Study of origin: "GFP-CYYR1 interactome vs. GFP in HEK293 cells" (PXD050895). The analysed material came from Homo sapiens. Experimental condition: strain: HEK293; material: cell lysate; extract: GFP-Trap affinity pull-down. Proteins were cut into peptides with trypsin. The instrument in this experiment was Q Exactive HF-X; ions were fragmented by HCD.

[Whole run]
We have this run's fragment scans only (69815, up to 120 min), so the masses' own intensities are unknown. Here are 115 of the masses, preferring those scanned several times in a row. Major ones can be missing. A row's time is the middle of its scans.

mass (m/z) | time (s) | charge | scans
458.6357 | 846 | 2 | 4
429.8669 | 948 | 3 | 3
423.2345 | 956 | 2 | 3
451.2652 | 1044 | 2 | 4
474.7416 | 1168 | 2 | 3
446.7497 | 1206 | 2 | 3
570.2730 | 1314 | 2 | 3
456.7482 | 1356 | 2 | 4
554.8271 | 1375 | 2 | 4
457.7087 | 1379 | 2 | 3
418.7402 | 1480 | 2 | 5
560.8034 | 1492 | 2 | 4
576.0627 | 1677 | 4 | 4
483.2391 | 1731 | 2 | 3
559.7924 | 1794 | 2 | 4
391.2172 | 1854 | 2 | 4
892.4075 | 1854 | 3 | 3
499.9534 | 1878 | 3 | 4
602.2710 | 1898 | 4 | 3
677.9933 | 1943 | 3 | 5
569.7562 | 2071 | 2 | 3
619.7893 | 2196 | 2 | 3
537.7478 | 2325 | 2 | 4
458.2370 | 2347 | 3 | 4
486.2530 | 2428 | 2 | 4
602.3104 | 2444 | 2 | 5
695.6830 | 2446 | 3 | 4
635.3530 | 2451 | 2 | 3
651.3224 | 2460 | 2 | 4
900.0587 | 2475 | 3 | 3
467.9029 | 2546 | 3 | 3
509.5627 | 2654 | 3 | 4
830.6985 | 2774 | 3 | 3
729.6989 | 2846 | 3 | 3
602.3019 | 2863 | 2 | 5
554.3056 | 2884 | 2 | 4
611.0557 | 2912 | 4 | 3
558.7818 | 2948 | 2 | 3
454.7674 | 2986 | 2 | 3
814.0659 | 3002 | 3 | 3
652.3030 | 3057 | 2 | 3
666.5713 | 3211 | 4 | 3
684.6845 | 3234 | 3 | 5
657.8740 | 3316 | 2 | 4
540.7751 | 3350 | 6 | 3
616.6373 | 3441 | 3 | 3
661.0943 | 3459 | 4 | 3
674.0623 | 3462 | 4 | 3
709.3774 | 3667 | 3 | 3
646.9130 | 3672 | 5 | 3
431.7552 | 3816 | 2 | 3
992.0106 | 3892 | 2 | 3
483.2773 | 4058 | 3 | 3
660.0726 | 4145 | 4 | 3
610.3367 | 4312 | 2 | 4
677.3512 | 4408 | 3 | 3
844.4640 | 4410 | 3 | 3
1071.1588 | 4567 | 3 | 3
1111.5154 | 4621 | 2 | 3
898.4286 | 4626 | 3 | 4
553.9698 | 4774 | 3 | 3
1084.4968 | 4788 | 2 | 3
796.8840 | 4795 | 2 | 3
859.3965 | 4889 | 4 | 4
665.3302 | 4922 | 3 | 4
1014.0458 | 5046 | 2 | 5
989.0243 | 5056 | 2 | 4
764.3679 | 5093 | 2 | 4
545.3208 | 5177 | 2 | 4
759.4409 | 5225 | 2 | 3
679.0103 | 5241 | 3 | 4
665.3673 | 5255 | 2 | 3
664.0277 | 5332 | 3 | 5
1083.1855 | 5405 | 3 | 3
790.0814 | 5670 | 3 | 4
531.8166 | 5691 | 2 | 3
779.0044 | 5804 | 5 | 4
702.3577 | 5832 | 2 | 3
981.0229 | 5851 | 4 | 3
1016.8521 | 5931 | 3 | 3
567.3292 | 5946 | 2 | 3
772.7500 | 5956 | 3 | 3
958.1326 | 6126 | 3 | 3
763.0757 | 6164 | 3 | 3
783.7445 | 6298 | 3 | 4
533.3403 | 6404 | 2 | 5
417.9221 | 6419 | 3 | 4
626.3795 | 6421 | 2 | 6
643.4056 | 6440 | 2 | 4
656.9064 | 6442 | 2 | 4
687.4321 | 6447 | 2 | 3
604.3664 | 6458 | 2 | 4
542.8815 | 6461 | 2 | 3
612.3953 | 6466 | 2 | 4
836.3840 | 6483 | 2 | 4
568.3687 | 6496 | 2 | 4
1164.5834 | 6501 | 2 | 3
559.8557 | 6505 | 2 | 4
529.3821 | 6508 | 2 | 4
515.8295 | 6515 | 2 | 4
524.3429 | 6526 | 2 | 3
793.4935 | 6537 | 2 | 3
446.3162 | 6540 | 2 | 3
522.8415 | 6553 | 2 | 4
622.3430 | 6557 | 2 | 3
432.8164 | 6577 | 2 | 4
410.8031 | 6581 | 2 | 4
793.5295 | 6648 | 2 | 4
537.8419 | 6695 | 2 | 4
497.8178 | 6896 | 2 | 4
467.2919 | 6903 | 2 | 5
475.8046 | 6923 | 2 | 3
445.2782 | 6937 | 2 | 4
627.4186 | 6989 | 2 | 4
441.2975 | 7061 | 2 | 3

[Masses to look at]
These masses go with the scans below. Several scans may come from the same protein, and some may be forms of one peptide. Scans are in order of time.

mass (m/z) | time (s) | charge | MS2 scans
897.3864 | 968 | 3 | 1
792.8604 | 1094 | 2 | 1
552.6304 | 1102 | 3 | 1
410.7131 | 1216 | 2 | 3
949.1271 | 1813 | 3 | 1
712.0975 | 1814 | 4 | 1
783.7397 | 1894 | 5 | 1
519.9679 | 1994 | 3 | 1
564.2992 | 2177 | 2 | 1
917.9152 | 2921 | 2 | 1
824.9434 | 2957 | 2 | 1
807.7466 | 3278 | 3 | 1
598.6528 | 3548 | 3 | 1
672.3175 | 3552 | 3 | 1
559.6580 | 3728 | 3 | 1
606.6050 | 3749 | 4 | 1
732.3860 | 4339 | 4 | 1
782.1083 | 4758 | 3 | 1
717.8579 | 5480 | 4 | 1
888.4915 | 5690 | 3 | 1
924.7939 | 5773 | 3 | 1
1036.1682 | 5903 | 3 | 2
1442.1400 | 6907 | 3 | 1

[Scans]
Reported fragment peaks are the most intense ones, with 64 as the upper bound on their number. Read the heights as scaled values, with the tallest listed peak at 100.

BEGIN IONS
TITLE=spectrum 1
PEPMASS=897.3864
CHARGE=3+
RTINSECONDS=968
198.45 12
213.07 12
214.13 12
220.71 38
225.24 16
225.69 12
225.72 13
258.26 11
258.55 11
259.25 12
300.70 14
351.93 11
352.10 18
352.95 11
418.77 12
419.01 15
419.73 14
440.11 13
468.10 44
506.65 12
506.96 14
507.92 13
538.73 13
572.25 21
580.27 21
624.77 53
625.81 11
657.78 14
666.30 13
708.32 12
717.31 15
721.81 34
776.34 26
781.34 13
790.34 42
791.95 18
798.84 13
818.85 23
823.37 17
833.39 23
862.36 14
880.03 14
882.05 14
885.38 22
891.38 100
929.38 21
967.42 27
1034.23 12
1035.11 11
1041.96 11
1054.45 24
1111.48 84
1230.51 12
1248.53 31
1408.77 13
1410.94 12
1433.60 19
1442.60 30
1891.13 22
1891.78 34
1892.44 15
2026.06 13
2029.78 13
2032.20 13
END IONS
Potential peptides: {"GRHGSGSGHSSSYGQHGSGSGWSSSSGR": "fairly high"}
Protein: Hornerin (HRNR, Q86YZ3), a common contaminant
Peak identities:
- b2, 214.13
- b12-H2O²⁺, 538.73
- y6, 580.27
- y13²⁺, 624.77
- b14²⁺, 657.78
- y15²⁺, 717.31
- b15²⁺, 721.81
- b16-H2O²⁺, 781.34
- b16²⁺, 790.34
- y16²⁺, 798.84
- b17²⁺, 818.85
- y8, 823.37
- b18²⁺, 862.36
- p-H2O³⁺, 891.38
- y19²⁺, 929.38
- y10, 967.42
- y11, 1054.45
- y12, 1111.48
- y13-H2O, 1230.51
- y13, 1248.53
- y15, 1433.60
- b15, 1442.60

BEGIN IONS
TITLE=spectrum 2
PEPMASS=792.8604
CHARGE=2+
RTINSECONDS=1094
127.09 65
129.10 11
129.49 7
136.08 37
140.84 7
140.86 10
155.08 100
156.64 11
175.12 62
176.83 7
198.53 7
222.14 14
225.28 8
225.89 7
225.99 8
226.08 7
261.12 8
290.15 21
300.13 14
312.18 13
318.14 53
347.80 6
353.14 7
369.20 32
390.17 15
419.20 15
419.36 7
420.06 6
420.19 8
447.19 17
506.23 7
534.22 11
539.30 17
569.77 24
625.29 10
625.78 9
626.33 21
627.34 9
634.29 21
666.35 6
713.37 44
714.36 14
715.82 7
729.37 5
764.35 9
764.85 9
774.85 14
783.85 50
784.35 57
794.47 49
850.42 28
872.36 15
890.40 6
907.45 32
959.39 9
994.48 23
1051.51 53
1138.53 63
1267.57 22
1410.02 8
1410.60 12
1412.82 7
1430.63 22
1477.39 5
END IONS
Potential peptides: {"GPYESGSGHSSGLGHR": "high"}
Protein: Hornerin (HRNR, Q86YZ3), a common contaminant
Peak identities:
- a2, 127.09
- imm. Y, 136.08
- b2, 155.08
- y1, 175.12
- internal-PY, 261.12
- a3, 290.15
- b3-H2O, 300.13
- y2, 312.18
- b3, 318.14
- y3, 369.20
- internal-PYE, 390.17
- b4, 447.19
- b5, 534.22
- y5, 539.30
- y12²⁺, 569.77
- y13-H2O²⁺, 625.29
- y13-NH3²⁺, 625.78
- y6, 626.33
- y13²⁺, 634.29
- y7, 713.37
- y14²⁺, 715.82
- y15²⁺, 764.35
- y15²⁺ 13C, 764.85
- p-H2O²⁺, 783.85
- p-NH3²⁺, 784.35
- y8, 850.42
- b9, 872.36
- y9, 907.45
- b10, 959.39
- y10, 994.48
- y11, 1051.51
- y12, 1138.53
- y13, 1267.57
- b15, 1410.60
- y14, 1430.63

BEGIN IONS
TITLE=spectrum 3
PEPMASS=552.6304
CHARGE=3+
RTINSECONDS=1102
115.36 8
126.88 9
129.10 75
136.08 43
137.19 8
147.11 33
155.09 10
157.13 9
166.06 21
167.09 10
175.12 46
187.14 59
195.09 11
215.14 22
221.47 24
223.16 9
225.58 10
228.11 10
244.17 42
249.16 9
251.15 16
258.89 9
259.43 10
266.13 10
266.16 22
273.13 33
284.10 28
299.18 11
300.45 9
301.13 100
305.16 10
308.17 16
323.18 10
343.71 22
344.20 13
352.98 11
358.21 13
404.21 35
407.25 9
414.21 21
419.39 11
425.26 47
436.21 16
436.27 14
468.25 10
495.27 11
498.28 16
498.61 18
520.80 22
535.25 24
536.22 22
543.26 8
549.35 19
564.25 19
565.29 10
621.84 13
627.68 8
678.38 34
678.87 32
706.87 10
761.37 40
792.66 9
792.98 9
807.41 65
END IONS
Potential peptides: {"YHLLGHKPSQHNPK": "high"}
Protein: Ubiquitin carboxyl-terminal hydrolase 30 (USP30, Q70CQ3)
Peak identities:
- y1-H2O, 129.10
- imm. Y, 136.08
- y1, 147.11
- y2, 244.17
- a2, 273.13
- b2, 301.13
- internal-LGH, 308.17
- internal-GHK, 323.18
- y3, 358.21
- y7²⁺, 404.21
- b3, 414.21
- internal-LGHK, 436.27
- y8²⁺, 468.25
- y4, 495.27
- y13³⁺, 498.28
- y13³⁺ 13C, 498.61
- internal-PSQHN, 564.25
- y11²⁺, 621.84
- y12²⁺, 678.38
- b12²⁺, 706.87
- y7, 807.41

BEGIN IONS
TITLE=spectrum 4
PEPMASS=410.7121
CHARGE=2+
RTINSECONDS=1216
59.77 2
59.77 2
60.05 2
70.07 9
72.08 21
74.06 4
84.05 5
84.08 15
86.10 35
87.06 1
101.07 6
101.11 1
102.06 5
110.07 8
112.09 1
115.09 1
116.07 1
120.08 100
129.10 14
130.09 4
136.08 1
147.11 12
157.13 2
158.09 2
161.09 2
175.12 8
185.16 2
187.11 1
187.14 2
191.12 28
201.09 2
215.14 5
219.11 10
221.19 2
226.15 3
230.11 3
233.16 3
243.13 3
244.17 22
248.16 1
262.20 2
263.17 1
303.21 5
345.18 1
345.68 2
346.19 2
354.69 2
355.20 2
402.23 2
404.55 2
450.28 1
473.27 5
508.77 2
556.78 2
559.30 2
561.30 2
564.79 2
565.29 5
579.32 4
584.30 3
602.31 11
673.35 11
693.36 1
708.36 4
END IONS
Potential peptides: {"FAETQPK": "high"}
Protein: Elongation factor 1-gamma (EEF1G, P26641)
Peak identities:
- imm. P, 70.07
- imm. T, 74.06
- imm. E-H2O, 84.05
- imm. K-NH3, 84.08
- imm. Q, 101.07
- imm. K, 101.11
- imm. E, 102.06
- imm. F, 120.08
- y1-H2O, 129.10
- y1-NH3, 130.09
- y1, 147.11
- a2, 191.12
- internal-AE, 201.09
- b2, 219.11
- y2-H2O, 226.15
- internal-TQ, 230.11
- y2, 244.17
- y3-NH3, 355.20
- y4, 473.27
- y5, 602.31
- y6, 673.35

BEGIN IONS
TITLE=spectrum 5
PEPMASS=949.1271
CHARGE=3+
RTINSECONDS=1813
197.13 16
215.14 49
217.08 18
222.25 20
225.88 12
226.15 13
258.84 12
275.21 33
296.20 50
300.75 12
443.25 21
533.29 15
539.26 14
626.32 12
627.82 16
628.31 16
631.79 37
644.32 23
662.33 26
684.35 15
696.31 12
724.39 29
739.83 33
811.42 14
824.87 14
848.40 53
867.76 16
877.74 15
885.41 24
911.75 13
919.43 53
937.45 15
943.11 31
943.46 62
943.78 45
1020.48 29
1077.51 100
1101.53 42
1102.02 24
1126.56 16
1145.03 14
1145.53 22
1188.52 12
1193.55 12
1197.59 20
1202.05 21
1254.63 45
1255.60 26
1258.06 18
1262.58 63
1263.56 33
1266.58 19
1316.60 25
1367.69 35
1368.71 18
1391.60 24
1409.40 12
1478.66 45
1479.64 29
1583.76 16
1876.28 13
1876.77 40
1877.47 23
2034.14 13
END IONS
Potential peptides: {"LTVENSPKQEAGISEGQGTAGEEEEKK": "high"}
Protein: Density-regulated protein (DENR, O43583)
Peak identities:
- b2-H2O, 197.13
- b2, 215.14
- internal-SE, 217.08
- internal-PK, 226.15
- y2, 275.21
- b3-H2O, 296.20
- b4, 443.25
- y4, 533.29
- y10²⁺, 539.26
- b6-H2O, 626.32
- b12²⁺, 627.82
- y12²⁺, 631.79
- b6, 644.32
- y5, 662.33
- y13²⁺, 696.31
- y14²⁺, 739.83
- y7, 848.40
- y8, 919.43
- p-H2O³⁺, 943.11
- p-NH3³⁺, 943.46
- y9, 1020.48
- y10, 1077.51
- y21²⁺, 1101.53
- b10, 1126.56
- y22²⁺, 1145.03
- y22²⁺ 13C, 1145.53
- y11-NH3, 1188.52
- y23-NH3²⁺, 1193.55
- b11, 1197.59
- y23²⁺, 1202.05
- b12, 1254.63
- y24-NH3²⁺, 1258.06
- y12, 1262.58
- y24²⁺, 1266.58
- y13, 1391.60
- y14, 1478.66
- b15, 1583.76

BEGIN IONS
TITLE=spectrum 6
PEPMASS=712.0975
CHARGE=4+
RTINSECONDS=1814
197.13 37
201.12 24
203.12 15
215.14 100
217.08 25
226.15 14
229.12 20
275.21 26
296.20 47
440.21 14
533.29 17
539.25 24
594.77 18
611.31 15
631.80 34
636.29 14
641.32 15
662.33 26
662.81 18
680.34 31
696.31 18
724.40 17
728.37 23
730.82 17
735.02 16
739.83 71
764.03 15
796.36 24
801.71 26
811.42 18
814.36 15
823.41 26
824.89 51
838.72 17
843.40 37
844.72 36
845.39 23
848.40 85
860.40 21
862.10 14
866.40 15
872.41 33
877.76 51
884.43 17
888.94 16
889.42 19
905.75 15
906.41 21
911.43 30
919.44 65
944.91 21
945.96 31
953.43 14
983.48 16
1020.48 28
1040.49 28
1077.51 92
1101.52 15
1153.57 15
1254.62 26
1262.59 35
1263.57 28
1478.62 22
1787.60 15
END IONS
The same neutral mass as scan 5, in a different charge state and at about the same time. Recurring here: that scan's y9, y10, y10²⁺, y12, y12²⁺, y13²⁺, y14²⁺ and y21²⁺.
Potential peptides: {"LTVENSPKQEAGISEGQGTAGEEEEKK": "high"}
Protein: Density-regulated protein (DENR, O43583)
Peak identities:
- b2-H2O, 197.13
- internal-TV, 201.12
- b2, 215.14
- internal-SE, 217.08
- internal-PK, 226.15
- internal-VE, 229.12
- y2, 275.21
- b3-H2O, 296.20
- y4, 533.29
- y10²⁺, 539.25
- y11-NH3²⁺, 594.77
- internal-PKQEAG, 611.31
- y12²⁺, 631.80
- y5, 662.33
- y13²⁺, 696.31
- y14-H2O²⁺, 730.82
- y14²⁺, 739.83
- y15²⁺, 796.36
- y23³⁺, 801.71
- y16²⁺, 824.89
- y24³⁺, 844.72
- y7, 848.40
- y17²⁺, 860.40
- y25³⁺, 877.76
- y26³⁺, 911.43
- y8, 919.44
- y9, 1020.48
- y10, 1077.51
- y21²⁺, 1101.52
- b12, 1254.62
- y12, 1262.59

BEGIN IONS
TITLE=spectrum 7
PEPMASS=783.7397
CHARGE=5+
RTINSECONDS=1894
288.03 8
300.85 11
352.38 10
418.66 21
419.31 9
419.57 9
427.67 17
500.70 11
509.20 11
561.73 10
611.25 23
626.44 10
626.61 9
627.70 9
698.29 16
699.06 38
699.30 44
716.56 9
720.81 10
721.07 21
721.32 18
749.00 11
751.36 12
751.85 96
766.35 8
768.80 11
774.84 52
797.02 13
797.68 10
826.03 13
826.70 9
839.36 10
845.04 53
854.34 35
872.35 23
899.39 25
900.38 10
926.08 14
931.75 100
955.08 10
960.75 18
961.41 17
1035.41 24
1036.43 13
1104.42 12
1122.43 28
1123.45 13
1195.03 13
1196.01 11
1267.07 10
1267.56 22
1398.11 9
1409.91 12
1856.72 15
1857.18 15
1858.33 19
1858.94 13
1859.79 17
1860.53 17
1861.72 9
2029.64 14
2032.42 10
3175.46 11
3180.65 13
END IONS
Potential peptides: {"HGSGSGQSSSYSPYGSGSGWSSSRGPYESGSGHSSGLGHR": "fairly high"}
Protein: Hornerin (HRNR, Q86YZ3), a common contaminant
Peak identities:
- b10-H2O²⁺, 427.67
- b11-H2O²⁺, 509.20
- b12²⁺, 561.73
- b7, 611.25
- b8, 698.29
- y22³⁺, 749.00
- y24³⁺, 797.02
- y25³⁺, 826.03
- y26³⁺, 845.04
- b10-H2O, 854.34
- b10, 872.35
- y27³⁺, 899.39
- y28³⁺, 931.75
- y29³⁺, 960.75
- b11, 1035.41
- b12-H2O, 1104.42
- b12, 1122.43
- y24²⁺, 1195.03
- y26²⁺, 1267.07
- y13, 1267.56

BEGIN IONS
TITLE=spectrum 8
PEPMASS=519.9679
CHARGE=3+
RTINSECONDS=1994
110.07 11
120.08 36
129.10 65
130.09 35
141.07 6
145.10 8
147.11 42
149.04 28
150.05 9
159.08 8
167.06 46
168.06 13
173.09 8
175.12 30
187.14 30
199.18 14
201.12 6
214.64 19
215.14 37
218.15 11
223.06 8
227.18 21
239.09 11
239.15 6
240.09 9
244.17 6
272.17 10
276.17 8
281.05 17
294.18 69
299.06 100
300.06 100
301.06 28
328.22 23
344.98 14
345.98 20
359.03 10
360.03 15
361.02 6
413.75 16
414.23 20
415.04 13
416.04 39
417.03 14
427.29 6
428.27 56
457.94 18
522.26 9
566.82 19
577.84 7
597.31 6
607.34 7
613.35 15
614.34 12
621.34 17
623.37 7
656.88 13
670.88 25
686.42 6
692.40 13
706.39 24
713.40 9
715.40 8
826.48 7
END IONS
Potential peptides: {"ADGGFRPSRVVVVAK": "fairly high"}
Protein: NAD kinase 2, mitochondrial (NADK2, Q4G0N4)
Peak identities:
- imm. F, 120.08
- y1-H2O, 129.10
- y1-NH3, 130.09
- y1, 147.11
- a2, 159.08
- y2-NH3, 201.12
- y2, 218.15
- y13³⁺, 457.94
- b12²⁺, 621.34
- b13²⁺, 670.88
- y13²⁺, 686.42
- b14²⁺, 706.39
Apparently also in the isolation window: TLLVADPRR, 2+, precursor 520.81. Ions: y1 175.12, b2 215.14, b3 328.22, b4 427.29, y3 428.27, b6 613.35, y6 713.40, y7 826.48

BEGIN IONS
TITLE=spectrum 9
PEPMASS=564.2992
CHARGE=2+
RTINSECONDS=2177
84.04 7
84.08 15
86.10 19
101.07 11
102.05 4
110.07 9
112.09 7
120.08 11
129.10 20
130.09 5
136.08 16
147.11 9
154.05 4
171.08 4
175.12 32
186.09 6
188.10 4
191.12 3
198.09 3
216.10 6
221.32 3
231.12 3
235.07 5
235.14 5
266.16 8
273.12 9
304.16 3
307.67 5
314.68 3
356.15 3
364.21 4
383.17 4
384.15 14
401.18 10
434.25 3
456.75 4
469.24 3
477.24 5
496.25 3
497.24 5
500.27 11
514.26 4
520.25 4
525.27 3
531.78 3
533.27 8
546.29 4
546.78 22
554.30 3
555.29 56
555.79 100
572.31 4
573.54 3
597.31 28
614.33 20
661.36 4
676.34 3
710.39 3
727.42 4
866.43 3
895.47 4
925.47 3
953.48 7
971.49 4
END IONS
Potential peptides: no peptide assigned

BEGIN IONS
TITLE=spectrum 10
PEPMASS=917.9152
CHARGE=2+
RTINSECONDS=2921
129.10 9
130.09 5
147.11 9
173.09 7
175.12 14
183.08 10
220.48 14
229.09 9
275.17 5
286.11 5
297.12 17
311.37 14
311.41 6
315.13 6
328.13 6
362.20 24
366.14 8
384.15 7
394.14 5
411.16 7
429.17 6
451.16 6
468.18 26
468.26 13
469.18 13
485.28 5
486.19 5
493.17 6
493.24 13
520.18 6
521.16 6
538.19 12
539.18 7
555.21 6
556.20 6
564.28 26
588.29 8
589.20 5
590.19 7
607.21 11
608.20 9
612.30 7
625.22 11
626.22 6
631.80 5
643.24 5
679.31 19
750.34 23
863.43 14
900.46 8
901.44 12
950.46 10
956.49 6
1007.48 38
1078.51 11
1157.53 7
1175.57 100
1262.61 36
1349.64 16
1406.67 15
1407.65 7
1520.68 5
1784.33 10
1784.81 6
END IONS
Potential peptides: {"EANNGSSPAGSLADAMSQK": "high"}
Protein: Signal transducer and activator of transcription 5B (STAT5B, P51692)
Peak identities:
- y1-H2O, 129.10
- y1-NH3, 130.09
- y1, 147.11
- a2, 173.09
- b2-H2O, 183.08
- internal-NN, 229.09
- y2, 275.17
- internal-NNG, 286.11
- b3-H2O, 297.12
- b3, 315.13
- y3, 362.20
- b4-H2O, 411.16
- b4, 429.17
- b5-H2O, 468.18
- b5, 486.19
- y4, 493.24
- b6-H2O, 555.21
- b6-NH3, 556.20
- y5, 564.28
- y12²⁺, 588.29
- y13²⁺, 631.80
- b7-NH3, 643.24
- y6, 679.31
- y7, 750.34
- y8, 863.43
- y9, 950.46
- y10, 1007.48
- y11, 1078.51
- y12, 1175.57
- y13, 1262.61
- y14, 1349.64
- y15, 1406.67
- y16, 1520.68

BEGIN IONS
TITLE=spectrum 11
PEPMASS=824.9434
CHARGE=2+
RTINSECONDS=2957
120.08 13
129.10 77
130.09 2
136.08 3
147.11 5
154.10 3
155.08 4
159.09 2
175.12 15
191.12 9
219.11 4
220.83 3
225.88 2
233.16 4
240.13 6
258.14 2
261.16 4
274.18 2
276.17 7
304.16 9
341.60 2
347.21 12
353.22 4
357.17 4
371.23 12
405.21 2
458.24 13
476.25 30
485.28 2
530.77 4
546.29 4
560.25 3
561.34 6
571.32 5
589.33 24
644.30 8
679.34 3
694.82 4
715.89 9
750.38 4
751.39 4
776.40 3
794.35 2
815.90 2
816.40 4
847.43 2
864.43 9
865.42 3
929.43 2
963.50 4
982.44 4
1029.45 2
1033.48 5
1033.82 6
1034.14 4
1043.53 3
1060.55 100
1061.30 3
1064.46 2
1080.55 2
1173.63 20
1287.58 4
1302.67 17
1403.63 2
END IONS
Potential peptides: {"AFKELPVNAQNYVR": "high"}
Protein: Adenylosuccinate synthetase isozyme 2 (ADSS2, P30520)
Peak identities:
- imm. F, 120.08
- imm. Y, 136.08
- y1, 175.12
- a2, 191.12
- b2, 219.11
- internal-KE-H2O, 240.13
- internal-KE, 258.14
- y2, 274.18
- internal-FK, 276.17
- b3, 347.21
- internal-KEL-H2O, 353.22
- internal-KEL, 371.23
- internal-FKE, 405.21
- b4-H2O, 458.24
- b4, 476.25
- y9²⁺, 530.77
- a5, 561.34
- b5-H2O, 571.32
- b5, 589.33
- y5, 679.34
- y12²⁺, 715.89
- y6, 750.38
- y7, 864.43
- y8, 963.50
- y9-NH3, 1043.53
- y9, 1060.55
- y10, 1173.63
- y11, 1302.67

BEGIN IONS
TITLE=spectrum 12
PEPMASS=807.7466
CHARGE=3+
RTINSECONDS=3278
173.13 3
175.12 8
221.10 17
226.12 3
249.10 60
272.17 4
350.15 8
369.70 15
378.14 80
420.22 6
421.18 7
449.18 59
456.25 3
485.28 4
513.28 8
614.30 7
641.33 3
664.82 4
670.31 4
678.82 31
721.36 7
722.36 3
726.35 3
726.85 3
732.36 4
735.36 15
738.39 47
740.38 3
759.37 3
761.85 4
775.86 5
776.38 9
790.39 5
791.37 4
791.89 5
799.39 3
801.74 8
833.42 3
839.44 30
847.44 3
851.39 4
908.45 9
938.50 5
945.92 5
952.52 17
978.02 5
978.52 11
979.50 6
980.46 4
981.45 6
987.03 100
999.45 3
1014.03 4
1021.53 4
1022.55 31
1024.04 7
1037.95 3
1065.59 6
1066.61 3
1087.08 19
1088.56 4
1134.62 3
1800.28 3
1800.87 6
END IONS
Potential peptides: {"[-17.0265]-QHEAPSNRPLNELLTPQGPSPR": "high"}
Protein: Serine/threonine-protein kinase A-Raf (ARAF, P10398)
Peak identities:
- y1, 175.12
- a2, 221.10
- internal-PQ, 226.12
- b2, 249.10
- y2, 272.17
- a3, 350.15
- y7²⁺, 369.70
- b3, 378.14
- y8²⁺, 420.22
- a4, 421.18
- b4, 449.18
- y4, 456.25
- y5, 513.28
- b11²⁺, 614.30
- y6, 641.33
- b12²⁺, 678.82
- y7-NH3, 721.36
- b13-H2O²⁺, 726.35
- b13-NH3²⁺, 726.85
- b13²⁺, 735.36
- y7, 738.39
- p-H2O³⁺, 801.74
- b15-H2O²⁺, 833.42
- y8, 839.44
- y17²⁺, 938.50
- y9, 952.52
- y18-H2O²⁺, 978.02
- y18-NH3²⁺, 978.52
- y18²⁺, 987.03
- y19-NH3²⁺, 1014.03
- y19²⁺, 1022.55
- y20²⁺, 1087.08

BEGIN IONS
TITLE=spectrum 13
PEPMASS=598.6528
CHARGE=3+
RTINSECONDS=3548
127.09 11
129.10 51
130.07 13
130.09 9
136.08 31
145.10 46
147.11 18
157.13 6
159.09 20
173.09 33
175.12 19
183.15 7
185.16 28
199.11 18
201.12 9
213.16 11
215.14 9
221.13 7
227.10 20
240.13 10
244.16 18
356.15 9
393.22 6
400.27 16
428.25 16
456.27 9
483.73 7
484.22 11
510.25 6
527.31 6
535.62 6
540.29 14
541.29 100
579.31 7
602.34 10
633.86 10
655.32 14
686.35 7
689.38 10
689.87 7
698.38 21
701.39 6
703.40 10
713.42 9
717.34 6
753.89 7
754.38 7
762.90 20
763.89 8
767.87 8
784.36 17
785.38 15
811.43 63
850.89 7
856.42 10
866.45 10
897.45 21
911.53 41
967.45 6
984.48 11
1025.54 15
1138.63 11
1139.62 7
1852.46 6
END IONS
Potential peptides: {"ATPEEKLKLEDFFAR": "high"}
Protein: Glucose-6-phosphate 1-dehydrogenase (G6PD, P11413)
Peak identities:
- a2, 145.10
- b2, 173.09
- y1, 175.12
- internal-PEE, 356.15
- y3, 393.22
- y4, 540.29
- y13³⁺, 541.29
- y10²⁺, 633.86
- y5, 655.32
- y11-H2O²⁺, 689.38
- y11-NH3²⁺, 689.87
- y11²⁺, 698.38
- y12²⁺, 762.90
- y6, 784.36
- y13²⁺, 811.43
- y7, 897.45
- y8, 1025.54
- y9, 1138.63
- b10, 1139.62

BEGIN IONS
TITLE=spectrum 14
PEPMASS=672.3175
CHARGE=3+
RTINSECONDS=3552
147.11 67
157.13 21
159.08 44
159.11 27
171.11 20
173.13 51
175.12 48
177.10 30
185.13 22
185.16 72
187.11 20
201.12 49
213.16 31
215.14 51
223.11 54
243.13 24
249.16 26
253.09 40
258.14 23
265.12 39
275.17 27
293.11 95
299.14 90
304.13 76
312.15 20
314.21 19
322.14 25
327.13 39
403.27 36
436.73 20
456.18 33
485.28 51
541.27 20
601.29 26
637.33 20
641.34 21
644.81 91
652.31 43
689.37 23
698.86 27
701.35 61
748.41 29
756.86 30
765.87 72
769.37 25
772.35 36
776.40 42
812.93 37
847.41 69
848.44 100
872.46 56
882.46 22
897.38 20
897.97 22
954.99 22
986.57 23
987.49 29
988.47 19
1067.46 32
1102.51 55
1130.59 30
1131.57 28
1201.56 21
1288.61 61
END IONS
Potential peptides: {"ASYYEISVDDGPWEKQK": "high"}
Protein: NAD kinase 2, mitochondrial (NADK2, Q4G0N4)
Peak identities:
- y1, 147.11
- b2, 159.08
- y2-NH3, 258.14
- y2, 275.17
- b3-H2O, 304.13
- b3, 322.14
- y3, 403.27
- y7²⁺, 436.73
- internal-YYE, 456.18
- y10²⁺, 601.29
- y11²⁺, 644.81
- y12²⁺, 701.35
- y13-H2O²⁺, 756.86
- y13²⁺, 765.87
- y14²⁺, 847.41
- y7, 872.46
- y8, 987.49
- y9, 1102.51
- y10, 1201.56
- y11, 1288.61

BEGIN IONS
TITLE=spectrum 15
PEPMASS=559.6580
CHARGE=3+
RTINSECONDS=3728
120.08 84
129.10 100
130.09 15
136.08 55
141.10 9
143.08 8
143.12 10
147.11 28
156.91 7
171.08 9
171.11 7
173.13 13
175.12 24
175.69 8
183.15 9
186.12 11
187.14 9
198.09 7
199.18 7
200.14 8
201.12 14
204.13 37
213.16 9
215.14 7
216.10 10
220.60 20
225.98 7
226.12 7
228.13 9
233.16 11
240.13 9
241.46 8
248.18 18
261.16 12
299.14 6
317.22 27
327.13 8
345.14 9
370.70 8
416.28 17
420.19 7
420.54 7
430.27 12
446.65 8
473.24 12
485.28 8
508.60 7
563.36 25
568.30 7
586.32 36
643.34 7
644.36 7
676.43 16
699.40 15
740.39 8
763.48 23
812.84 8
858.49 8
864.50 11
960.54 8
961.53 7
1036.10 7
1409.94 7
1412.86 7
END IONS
Potential peptides: {"LKESGAINTSLFVLGK": "high"}
Protein: Kinesin-like protein KIF22 (KIF22, Q14807)
Peak identities:
- imm. F, 120.08
- y1-H2O, 129.10
- y1-NH3, 130.09
- y1, 147.11
- y2-H2O, 186.12
- internal-SGA-H2O, 198.09
- y2, 204.13
- internal-SGA, 216.10
- y3, 317.22
- internal-ESGA, 345.14
- y4, 416.28
- y5, 563.36
- b6-H2O, 568.30
- b6, 586.32
- y6, 676.43
- b7, 699.40
- y7, 763.48
- y8, 864.50
- y9-H2O, 960.54
- y9-NH3, 961.53

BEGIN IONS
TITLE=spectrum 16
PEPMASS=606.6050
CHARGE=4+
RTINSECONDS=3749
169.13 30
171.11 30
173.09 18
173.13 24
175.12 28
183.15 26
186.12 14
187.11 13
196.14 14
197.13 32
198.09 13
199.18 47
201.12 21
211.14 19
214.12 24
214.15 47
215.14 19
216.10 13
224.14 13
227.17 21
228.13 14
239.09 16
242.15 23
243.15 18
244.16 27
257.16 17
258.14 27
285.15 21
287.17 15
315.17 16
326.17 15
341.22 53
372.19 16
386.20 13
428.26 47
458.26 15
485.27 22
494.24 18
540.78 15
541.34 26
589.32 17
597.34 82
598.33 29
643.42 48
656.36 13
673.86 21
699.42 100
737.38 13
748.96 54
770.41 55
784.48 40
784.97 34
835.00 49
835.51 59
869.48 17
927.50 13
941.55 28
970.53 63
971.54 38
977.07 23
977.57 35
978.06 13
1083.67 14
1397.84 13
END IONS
Potential peptides: {"GGVSAVAGGVTAVGSAVVNKVPLTGKK": "fairly high"}
Protein: Transmembrane protein 263 (TMEM263, Q8WUH6)
Peak identities:
- a3, 186.12
- internal-GSA-H2O, 198.09
- b3, 214.12
- internal-GSA, 216.10
- internal-VAG, 228.13
- internal-AVA, 242.15
- internal-VSA, 258.14
- internal-VAGG, 285.15
- internal-TGK, 287.17
- internal-GVSA, 315.17
- b5, 372.19
- y6, 643.42
- y14²⁺, 699.42
- b10-H2O, 737.38
- y15²⁺, 748.96
- y16²⁺, 784.48
- y17²⁺, 835.00
- y17²⁺ 13C, 835.51
- b12, 927.50
- y20²⁺, 941.55
- y21²⁺, 977.07
- y21²⁺ 13C, 977.57
- y10, 1083.67
- y14, 1397.84

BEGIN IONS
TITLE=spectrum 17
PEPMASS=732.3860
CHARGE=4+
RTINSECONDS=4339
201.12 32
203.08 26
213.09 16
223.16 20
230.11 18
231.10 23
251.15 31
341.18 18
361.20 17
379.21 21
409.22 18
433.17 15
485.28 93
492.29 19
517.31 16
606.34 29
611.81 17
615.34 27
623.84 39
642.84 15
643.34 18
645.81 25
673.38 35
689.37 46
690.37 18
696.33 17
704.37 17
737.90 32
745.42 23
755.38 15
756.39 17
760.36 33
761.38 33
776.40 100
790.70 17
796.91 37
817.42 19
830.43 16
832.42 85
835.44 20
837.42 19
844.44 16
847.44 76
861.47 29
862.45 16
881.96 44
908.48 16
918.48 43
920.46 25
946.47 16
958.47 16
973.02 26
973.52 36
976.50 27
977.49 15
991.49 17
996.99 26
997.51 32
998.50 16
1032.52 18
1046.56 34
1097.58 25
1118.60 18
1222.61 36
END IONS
Potential peptides: {"HLQINQTFEELRLVTQDTENELKK": "fairly high"}
Protein: Signal transducer and activator of transcription 5B (STAT5B, P51692) (or a close relative)
Peak identities:
- a2, 223.16
- b2, 251.15
- b3-H2O, 361.20
- b3, 379.21
- b7-H2O²⁺, 409.22
- b4, 492.29
- b5, 606.34
- b17³⁺, 689.37
- b12²⁺, 755.38
- b7-H2O, 817.42
- b7, 835.44
- y7-NH3, 844.44
- y7, 861.47
- y15²⁺, 908.48
- y8-H2O, 958.47
- y16²⁺, 973.02
- y8, 976.50
- y17²⁺, 1046.56

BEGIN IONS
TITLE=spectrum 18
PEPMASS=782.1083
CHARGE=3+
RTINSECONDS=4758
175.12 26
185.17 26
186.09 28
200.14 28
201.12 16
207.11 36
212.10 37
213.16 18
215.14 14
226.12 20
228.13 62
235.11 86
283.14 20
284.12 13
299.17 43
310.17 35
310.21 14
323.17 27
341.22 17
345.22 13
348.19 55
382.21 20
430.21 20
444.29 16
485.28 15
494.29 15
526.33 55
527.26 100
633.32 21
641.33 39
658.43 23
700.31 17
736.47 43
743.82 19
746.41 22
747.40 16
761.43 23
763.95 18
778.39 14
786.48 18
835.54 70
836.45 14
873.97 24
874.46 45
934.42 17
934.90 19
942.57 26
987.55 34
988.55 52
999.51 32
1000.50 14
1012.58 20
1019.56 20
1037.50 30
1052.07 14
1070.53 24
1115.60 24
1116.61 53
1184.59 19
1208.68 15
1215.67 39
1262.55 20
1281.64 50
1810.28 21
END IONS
Potential peptides: {"NAIKVPIVINPNAYDNLAIYK as its M+1 isotope": "fairly high"}
Peak identities:
- b2, 186.09
- internal-PNA, 283.14
- b3, 299.17
- y2, 310.17
- internal-VPI, 310.21
- y4, 494.29
- b5, 526.33
- y9-NH3²⁺, 527.26
- y11²⁺, 641.33
- b7, 736.47
- b8, 835.54
- y7, 836.45
- y8, 999.51
- y10, 1184.59
- y11, 1281.64
Apparently also in the isolation window: AYIVQLQIEDLTR, 2+, precursor 781.43. Ions: y1 175.12, b2 235.11, b3 348.19, y5 633.32, y6 746.41, y7 874.46, y8 987.55, y9 1115.60

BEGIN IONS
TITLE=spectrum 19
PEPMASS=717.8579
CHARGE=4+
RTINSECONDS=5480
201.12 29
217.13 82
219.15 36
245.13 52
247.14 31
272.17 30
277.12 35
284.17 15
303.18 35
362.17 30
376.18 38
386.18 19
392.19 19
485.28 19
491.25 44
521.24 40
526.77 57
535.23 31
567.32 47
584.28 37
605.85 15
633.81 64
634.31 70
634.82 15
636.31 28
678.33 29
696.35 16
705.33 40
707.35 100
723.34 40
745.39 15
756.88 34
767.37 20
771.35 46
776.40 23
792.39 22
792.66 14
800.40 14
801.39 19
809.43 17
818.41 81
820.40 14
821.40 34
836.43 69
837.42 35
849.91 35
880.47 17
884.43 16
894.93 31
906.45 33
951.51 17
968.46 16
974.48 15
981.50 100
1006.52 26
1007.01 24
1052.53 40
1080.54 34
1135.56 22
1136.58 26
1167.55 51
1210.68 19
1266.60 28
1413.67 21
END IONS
Potential peptides: {"QIHEGASLPFFEVFVDAPLHVCEQR": "high"}
Protein: Bifunctional 3'-phosphoadenosine 5'-phosphosulfate synthase 1 (PAPSS1, O43252)
Peak identities:
- internal-SL, 201.12
- internal-PF-CO, 217.13
- internal-VF-CO, 219.15
- internal-PF, 245.13
- internal-VF, 247.14
- internal-FE, 277.12
- y2, 303.18
- b7²⁺, 362.17
- internal-FEV, 376.18
- y6²⁺, 386.18
- internal-PFF, 392.19
- y8²⁺, 491.25
- internal-PFFE, 521.24
- y9²⁺, 526.77
- y4, 535.23
- y10²⁺, 584.28
- y11²⁺, 633.81
- y5, 634.31
- b6, 636.31
- y17³⁺, 678.33
- b7-H2O, 705.33
- y12²⁺, 707.35
- b7, 723.34
- y13²⁺, 756.88
- internal-PFFEVF, 767.37
- y6, 771.35
- b8-H2O, 818.41
- y14²⁺, 821.40
- b8, 836.43
- y7, 884.43
- y15²⁺, 894.93
- y16²⁺, 968.46
- y8, 981.50
- y9, 1052.53
- b10, 1080.54
- y10, 1167.55
- y11, 1266.60
- y12, 1413.67
Apparently also in the isolation window: GLKNVFDEAILAALEPPEPK, 3+, precursor 717.73. Ions: y5 567.32, y6 696.35, y7 809.43, y8 880.47, y9 951.51

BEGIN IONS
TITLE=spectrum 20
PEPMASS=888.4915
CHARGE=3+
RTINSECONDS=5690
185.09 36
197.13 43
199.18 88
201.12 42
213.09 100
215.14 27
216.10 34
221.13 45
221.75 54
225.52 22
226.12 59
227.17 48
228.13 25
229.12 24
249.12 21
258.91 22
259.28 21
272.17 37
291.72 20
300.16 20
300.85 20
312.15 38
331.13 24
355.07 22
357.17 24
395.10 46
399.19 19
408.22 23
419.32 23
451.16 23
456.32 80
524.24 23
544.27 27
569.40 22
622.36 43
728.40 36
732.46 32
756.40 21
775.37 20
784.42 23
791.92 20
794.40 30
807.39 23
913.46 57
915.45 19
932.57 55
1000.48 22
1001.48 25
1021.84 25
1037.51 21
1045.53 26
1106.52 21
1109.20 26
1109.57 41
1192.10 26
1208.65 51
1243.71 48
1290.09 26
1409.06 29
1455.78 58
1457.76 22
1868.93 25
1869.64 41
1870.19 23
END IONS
Potential peptides: {"LWKDLQEPVVPDPDVSIYLPVLK": "fairly high"}
Protein: Checkpoint protein HUS1 (HUS1, O60921)
Peak identities:
- a2, 272.17
- internal-VPD, 312.15
- internal-DLQ, 357.17
- y4, 456.32
- y5, 569.40
- y11²⁺, 622.36
- y13²⁺, 728.40
- y6, 732.46
- b6, 784.42
- b7, 913.46
- y8, 932.57
- b9, 1109.57
- b10, 1208.65
- y11, 1243.71
- y13, 1455.78

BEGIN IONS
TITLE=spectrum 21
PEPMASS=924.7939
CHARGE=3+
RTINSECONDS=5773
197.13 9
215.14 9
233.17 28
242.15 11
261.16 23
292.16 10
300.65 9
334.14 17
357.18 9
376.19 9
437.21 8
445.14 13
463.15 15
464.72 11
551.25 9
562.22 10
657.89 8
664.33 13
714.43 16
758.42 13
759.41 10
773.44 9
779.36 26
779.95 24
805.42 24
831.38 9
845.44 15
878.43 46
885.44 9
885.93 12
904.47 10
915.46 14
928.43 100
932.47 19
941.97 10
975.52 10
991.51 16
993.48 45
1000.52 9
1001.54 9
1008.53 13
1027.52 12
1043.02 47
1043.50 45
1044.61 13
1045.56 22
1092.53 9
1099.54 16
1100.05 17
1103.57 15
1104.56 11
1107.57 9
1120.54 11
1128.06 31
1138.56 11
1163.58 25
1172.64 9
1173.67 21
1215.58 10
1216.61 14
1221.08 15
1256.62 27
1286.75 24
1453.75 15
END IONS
Potential peptides: {"LFADAGLVCITSFISPYTQDRNNAR": "fairly high"}
Protein: Bifunctional 3'-phosphoadenosine 5'-phosphosulfate synthase 1 (PAPSS1, O43252)
Peak identities:
- a2, 233.17
- internal-AGL, 242.15
- b2, 261.16
- internal-FAD, 334.14
- internal-DAGL, 357.18
- y7²⁺, 437.21
- y15²⁺, 885.44
- y16²⁺, 941.97
- y17²⁺, 993.48
- y18²⁺, 1043.02
- y19²⁺, 1099.54
- b11, 1104.56
- y20²⁺, 1128.06
- y21²⁺, 1163.58
- y22²⁺, 1221.08
- y23²⁺, 1256.62

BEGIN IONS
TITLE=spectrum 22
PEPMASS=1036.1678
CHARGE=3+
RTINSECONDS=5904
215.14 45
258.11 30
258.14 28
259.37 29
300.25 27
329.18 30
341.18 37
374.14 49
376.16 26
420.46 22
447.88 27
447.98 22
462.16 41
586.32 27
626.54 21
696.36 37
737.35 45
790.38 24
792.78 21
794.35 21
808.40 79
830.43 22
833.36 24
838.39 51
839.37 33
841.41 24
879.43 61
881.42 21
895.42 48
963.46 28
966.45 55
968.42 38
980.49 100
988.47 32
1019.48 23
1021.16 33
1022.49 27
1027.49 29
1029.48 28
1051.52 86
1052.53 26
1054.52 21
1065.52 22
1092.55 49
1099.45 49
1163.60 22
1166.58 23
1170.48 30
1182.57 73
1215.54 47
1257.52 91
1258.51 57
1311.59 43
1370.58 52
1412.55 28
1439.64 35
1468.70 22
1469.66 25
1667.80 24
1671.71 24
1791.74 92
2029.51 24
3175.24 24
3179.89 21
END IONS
Potential peptides: {"DIKEKLCYVALDFEQEMATAASSSSLEK": "fairly high"}
Protein: Actin, cytoplasmic 2 (ACTG1, P63261) (or a close relative)
Peak identities:
- y2-H2O, 258.14
- b12²⁺, 696.36
- y7, 737.35
- y8-H2O, 790.38
- y8, 808.40
- b7, 830.43
- y9, 879.43
- y10-NH3, 963.46
- y10, 980.49
- b17-H2O²⁺, 1019.48
- y11, 1051.52
- b9, 1092.55
- b10, 1163.60
- y12, 1182.57
- y13, 1311.59
- y14, 1439.64
- b14, 1667.80
Apparently also in the isolation window: TLNASDVLSAMEEMEFQR, 2+, precursor 1035.98. Ions: b2 215.14, b3 329.18, y8 1099.45, y9 1170.48, y12 1469.66, y14 1671.71

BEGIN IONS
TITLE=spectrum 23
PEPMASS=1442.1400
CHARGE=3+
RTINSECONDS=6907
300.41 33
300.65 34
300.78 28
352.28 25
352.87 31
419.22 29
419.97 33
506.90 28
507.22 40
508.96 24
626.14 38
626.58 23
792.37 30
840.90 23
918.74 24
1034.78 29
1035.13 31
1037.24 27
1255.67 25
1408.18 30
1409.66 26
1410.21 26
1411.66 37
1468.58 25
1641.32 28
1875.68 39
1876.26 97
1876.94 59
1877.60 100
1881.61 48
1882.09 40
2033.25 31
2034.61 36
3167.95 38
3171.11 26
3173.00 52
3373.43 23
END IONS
Potential peptides: not identified

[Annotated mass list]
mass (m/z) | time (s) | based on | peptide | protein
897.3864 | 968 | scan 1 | GRHGSGSGHSSSYGQHGSGSGWSSSSGR | HRNR, a contaminant
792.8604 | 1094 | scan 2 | GPYESGSGHSSGLGHR | HRNR, a contaminant
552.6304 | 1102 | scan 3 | YHLLGHKPSQHNPK | USP30
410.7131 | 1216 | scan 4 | FAETQPK | EEF1G
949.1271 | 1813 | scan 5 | LTVENSPKQEAGISEGQGTAGEEEEKK | DENR
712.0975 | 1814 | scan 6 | LTVENSPKQEAGISEGQGTAGEEEEKK | DENR
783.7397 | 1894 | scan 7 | HGSGSGQSSSYSPYGSGSGWSSSRGPYESGSGHSSGLGHR | HRNR, a contaminant
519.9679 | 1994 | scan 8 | ADGGFRPSRVVVVAK | NADK2
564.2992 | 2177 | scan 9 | unlabelled | -
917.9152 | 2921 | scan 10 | EANNGSSPAGSLADAMSQK | STAT5B
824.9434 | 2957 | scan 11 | AFKELPVNAQNYVR | ADSS2
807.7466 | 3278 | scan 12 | [-17.0265]-QHEAPSNRPLNELLTPQGPSPR | ARAF
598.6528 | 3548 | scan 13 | ATPEEKLKLEDFFAR | G6PD
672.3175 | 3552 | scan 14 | ASYYEISVDDGPWEKQK | NADK2
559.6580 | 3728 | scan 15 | LKESGAINTSLFVLGK | KIF22
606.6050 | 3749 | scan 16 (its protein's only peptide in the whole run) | GGVSAVAGGVTAVGSAVVNKVPLTGKK | TMEM263 (rests on one peptide)
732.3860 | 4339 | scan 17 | HLQINQTFEELRLVTQDTENELKK | STAT5B (or a close relative)
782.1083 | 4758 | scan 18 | NAIKVPIVINPNAYDNLAIYK as its M+1 isotope | -
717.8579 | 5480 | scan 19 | QIHEGASLPFFEVFVDAPLHVCEQR | PAPSS1
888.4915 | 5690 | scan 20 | LWKDLQEPVVPDPDVSIYLPVLK | HUS1
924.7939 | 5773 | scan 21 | LFADAGLVCITSFISPYTQDRNNAR | PAPSS1
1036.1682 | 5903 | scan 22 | DIKEKLCYVALDFEQEMATAASSSSLEK | ACTG1 (or a close relative)
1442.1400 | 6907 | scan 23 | unlabelled | -

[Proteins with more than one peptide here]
- Scans 1, 2 and 7: 3 peptides of Hornerin (HRNR, Q86YZ3), a common contaminant. These scans cover residues 1038-1053, 1363-1390 and 2424-2463 of its 2850 residues.
- Scans 8 and 14: 2 peptides of NAD kinase 2, mitochondrial (NADK2, Q4G0N4). These scans cover residues 62-76 and 288-304 of its 442 residues.
- Scans 10 and 17: 2 peptides of Signal transducer and activator of transcription 5B (STAT5B, P51692). These scans cover residues 122-164 of its 787 residues. 1 of the peptides could also come from a close relative.
- Scans 19 and 21: 2 peptides of Bifunctional 3'-phosphoadenosine 5'-phosphosulfate synthase 1 (PAPSS1, O43252). These scans cover residues 119-168 of its 624 residues.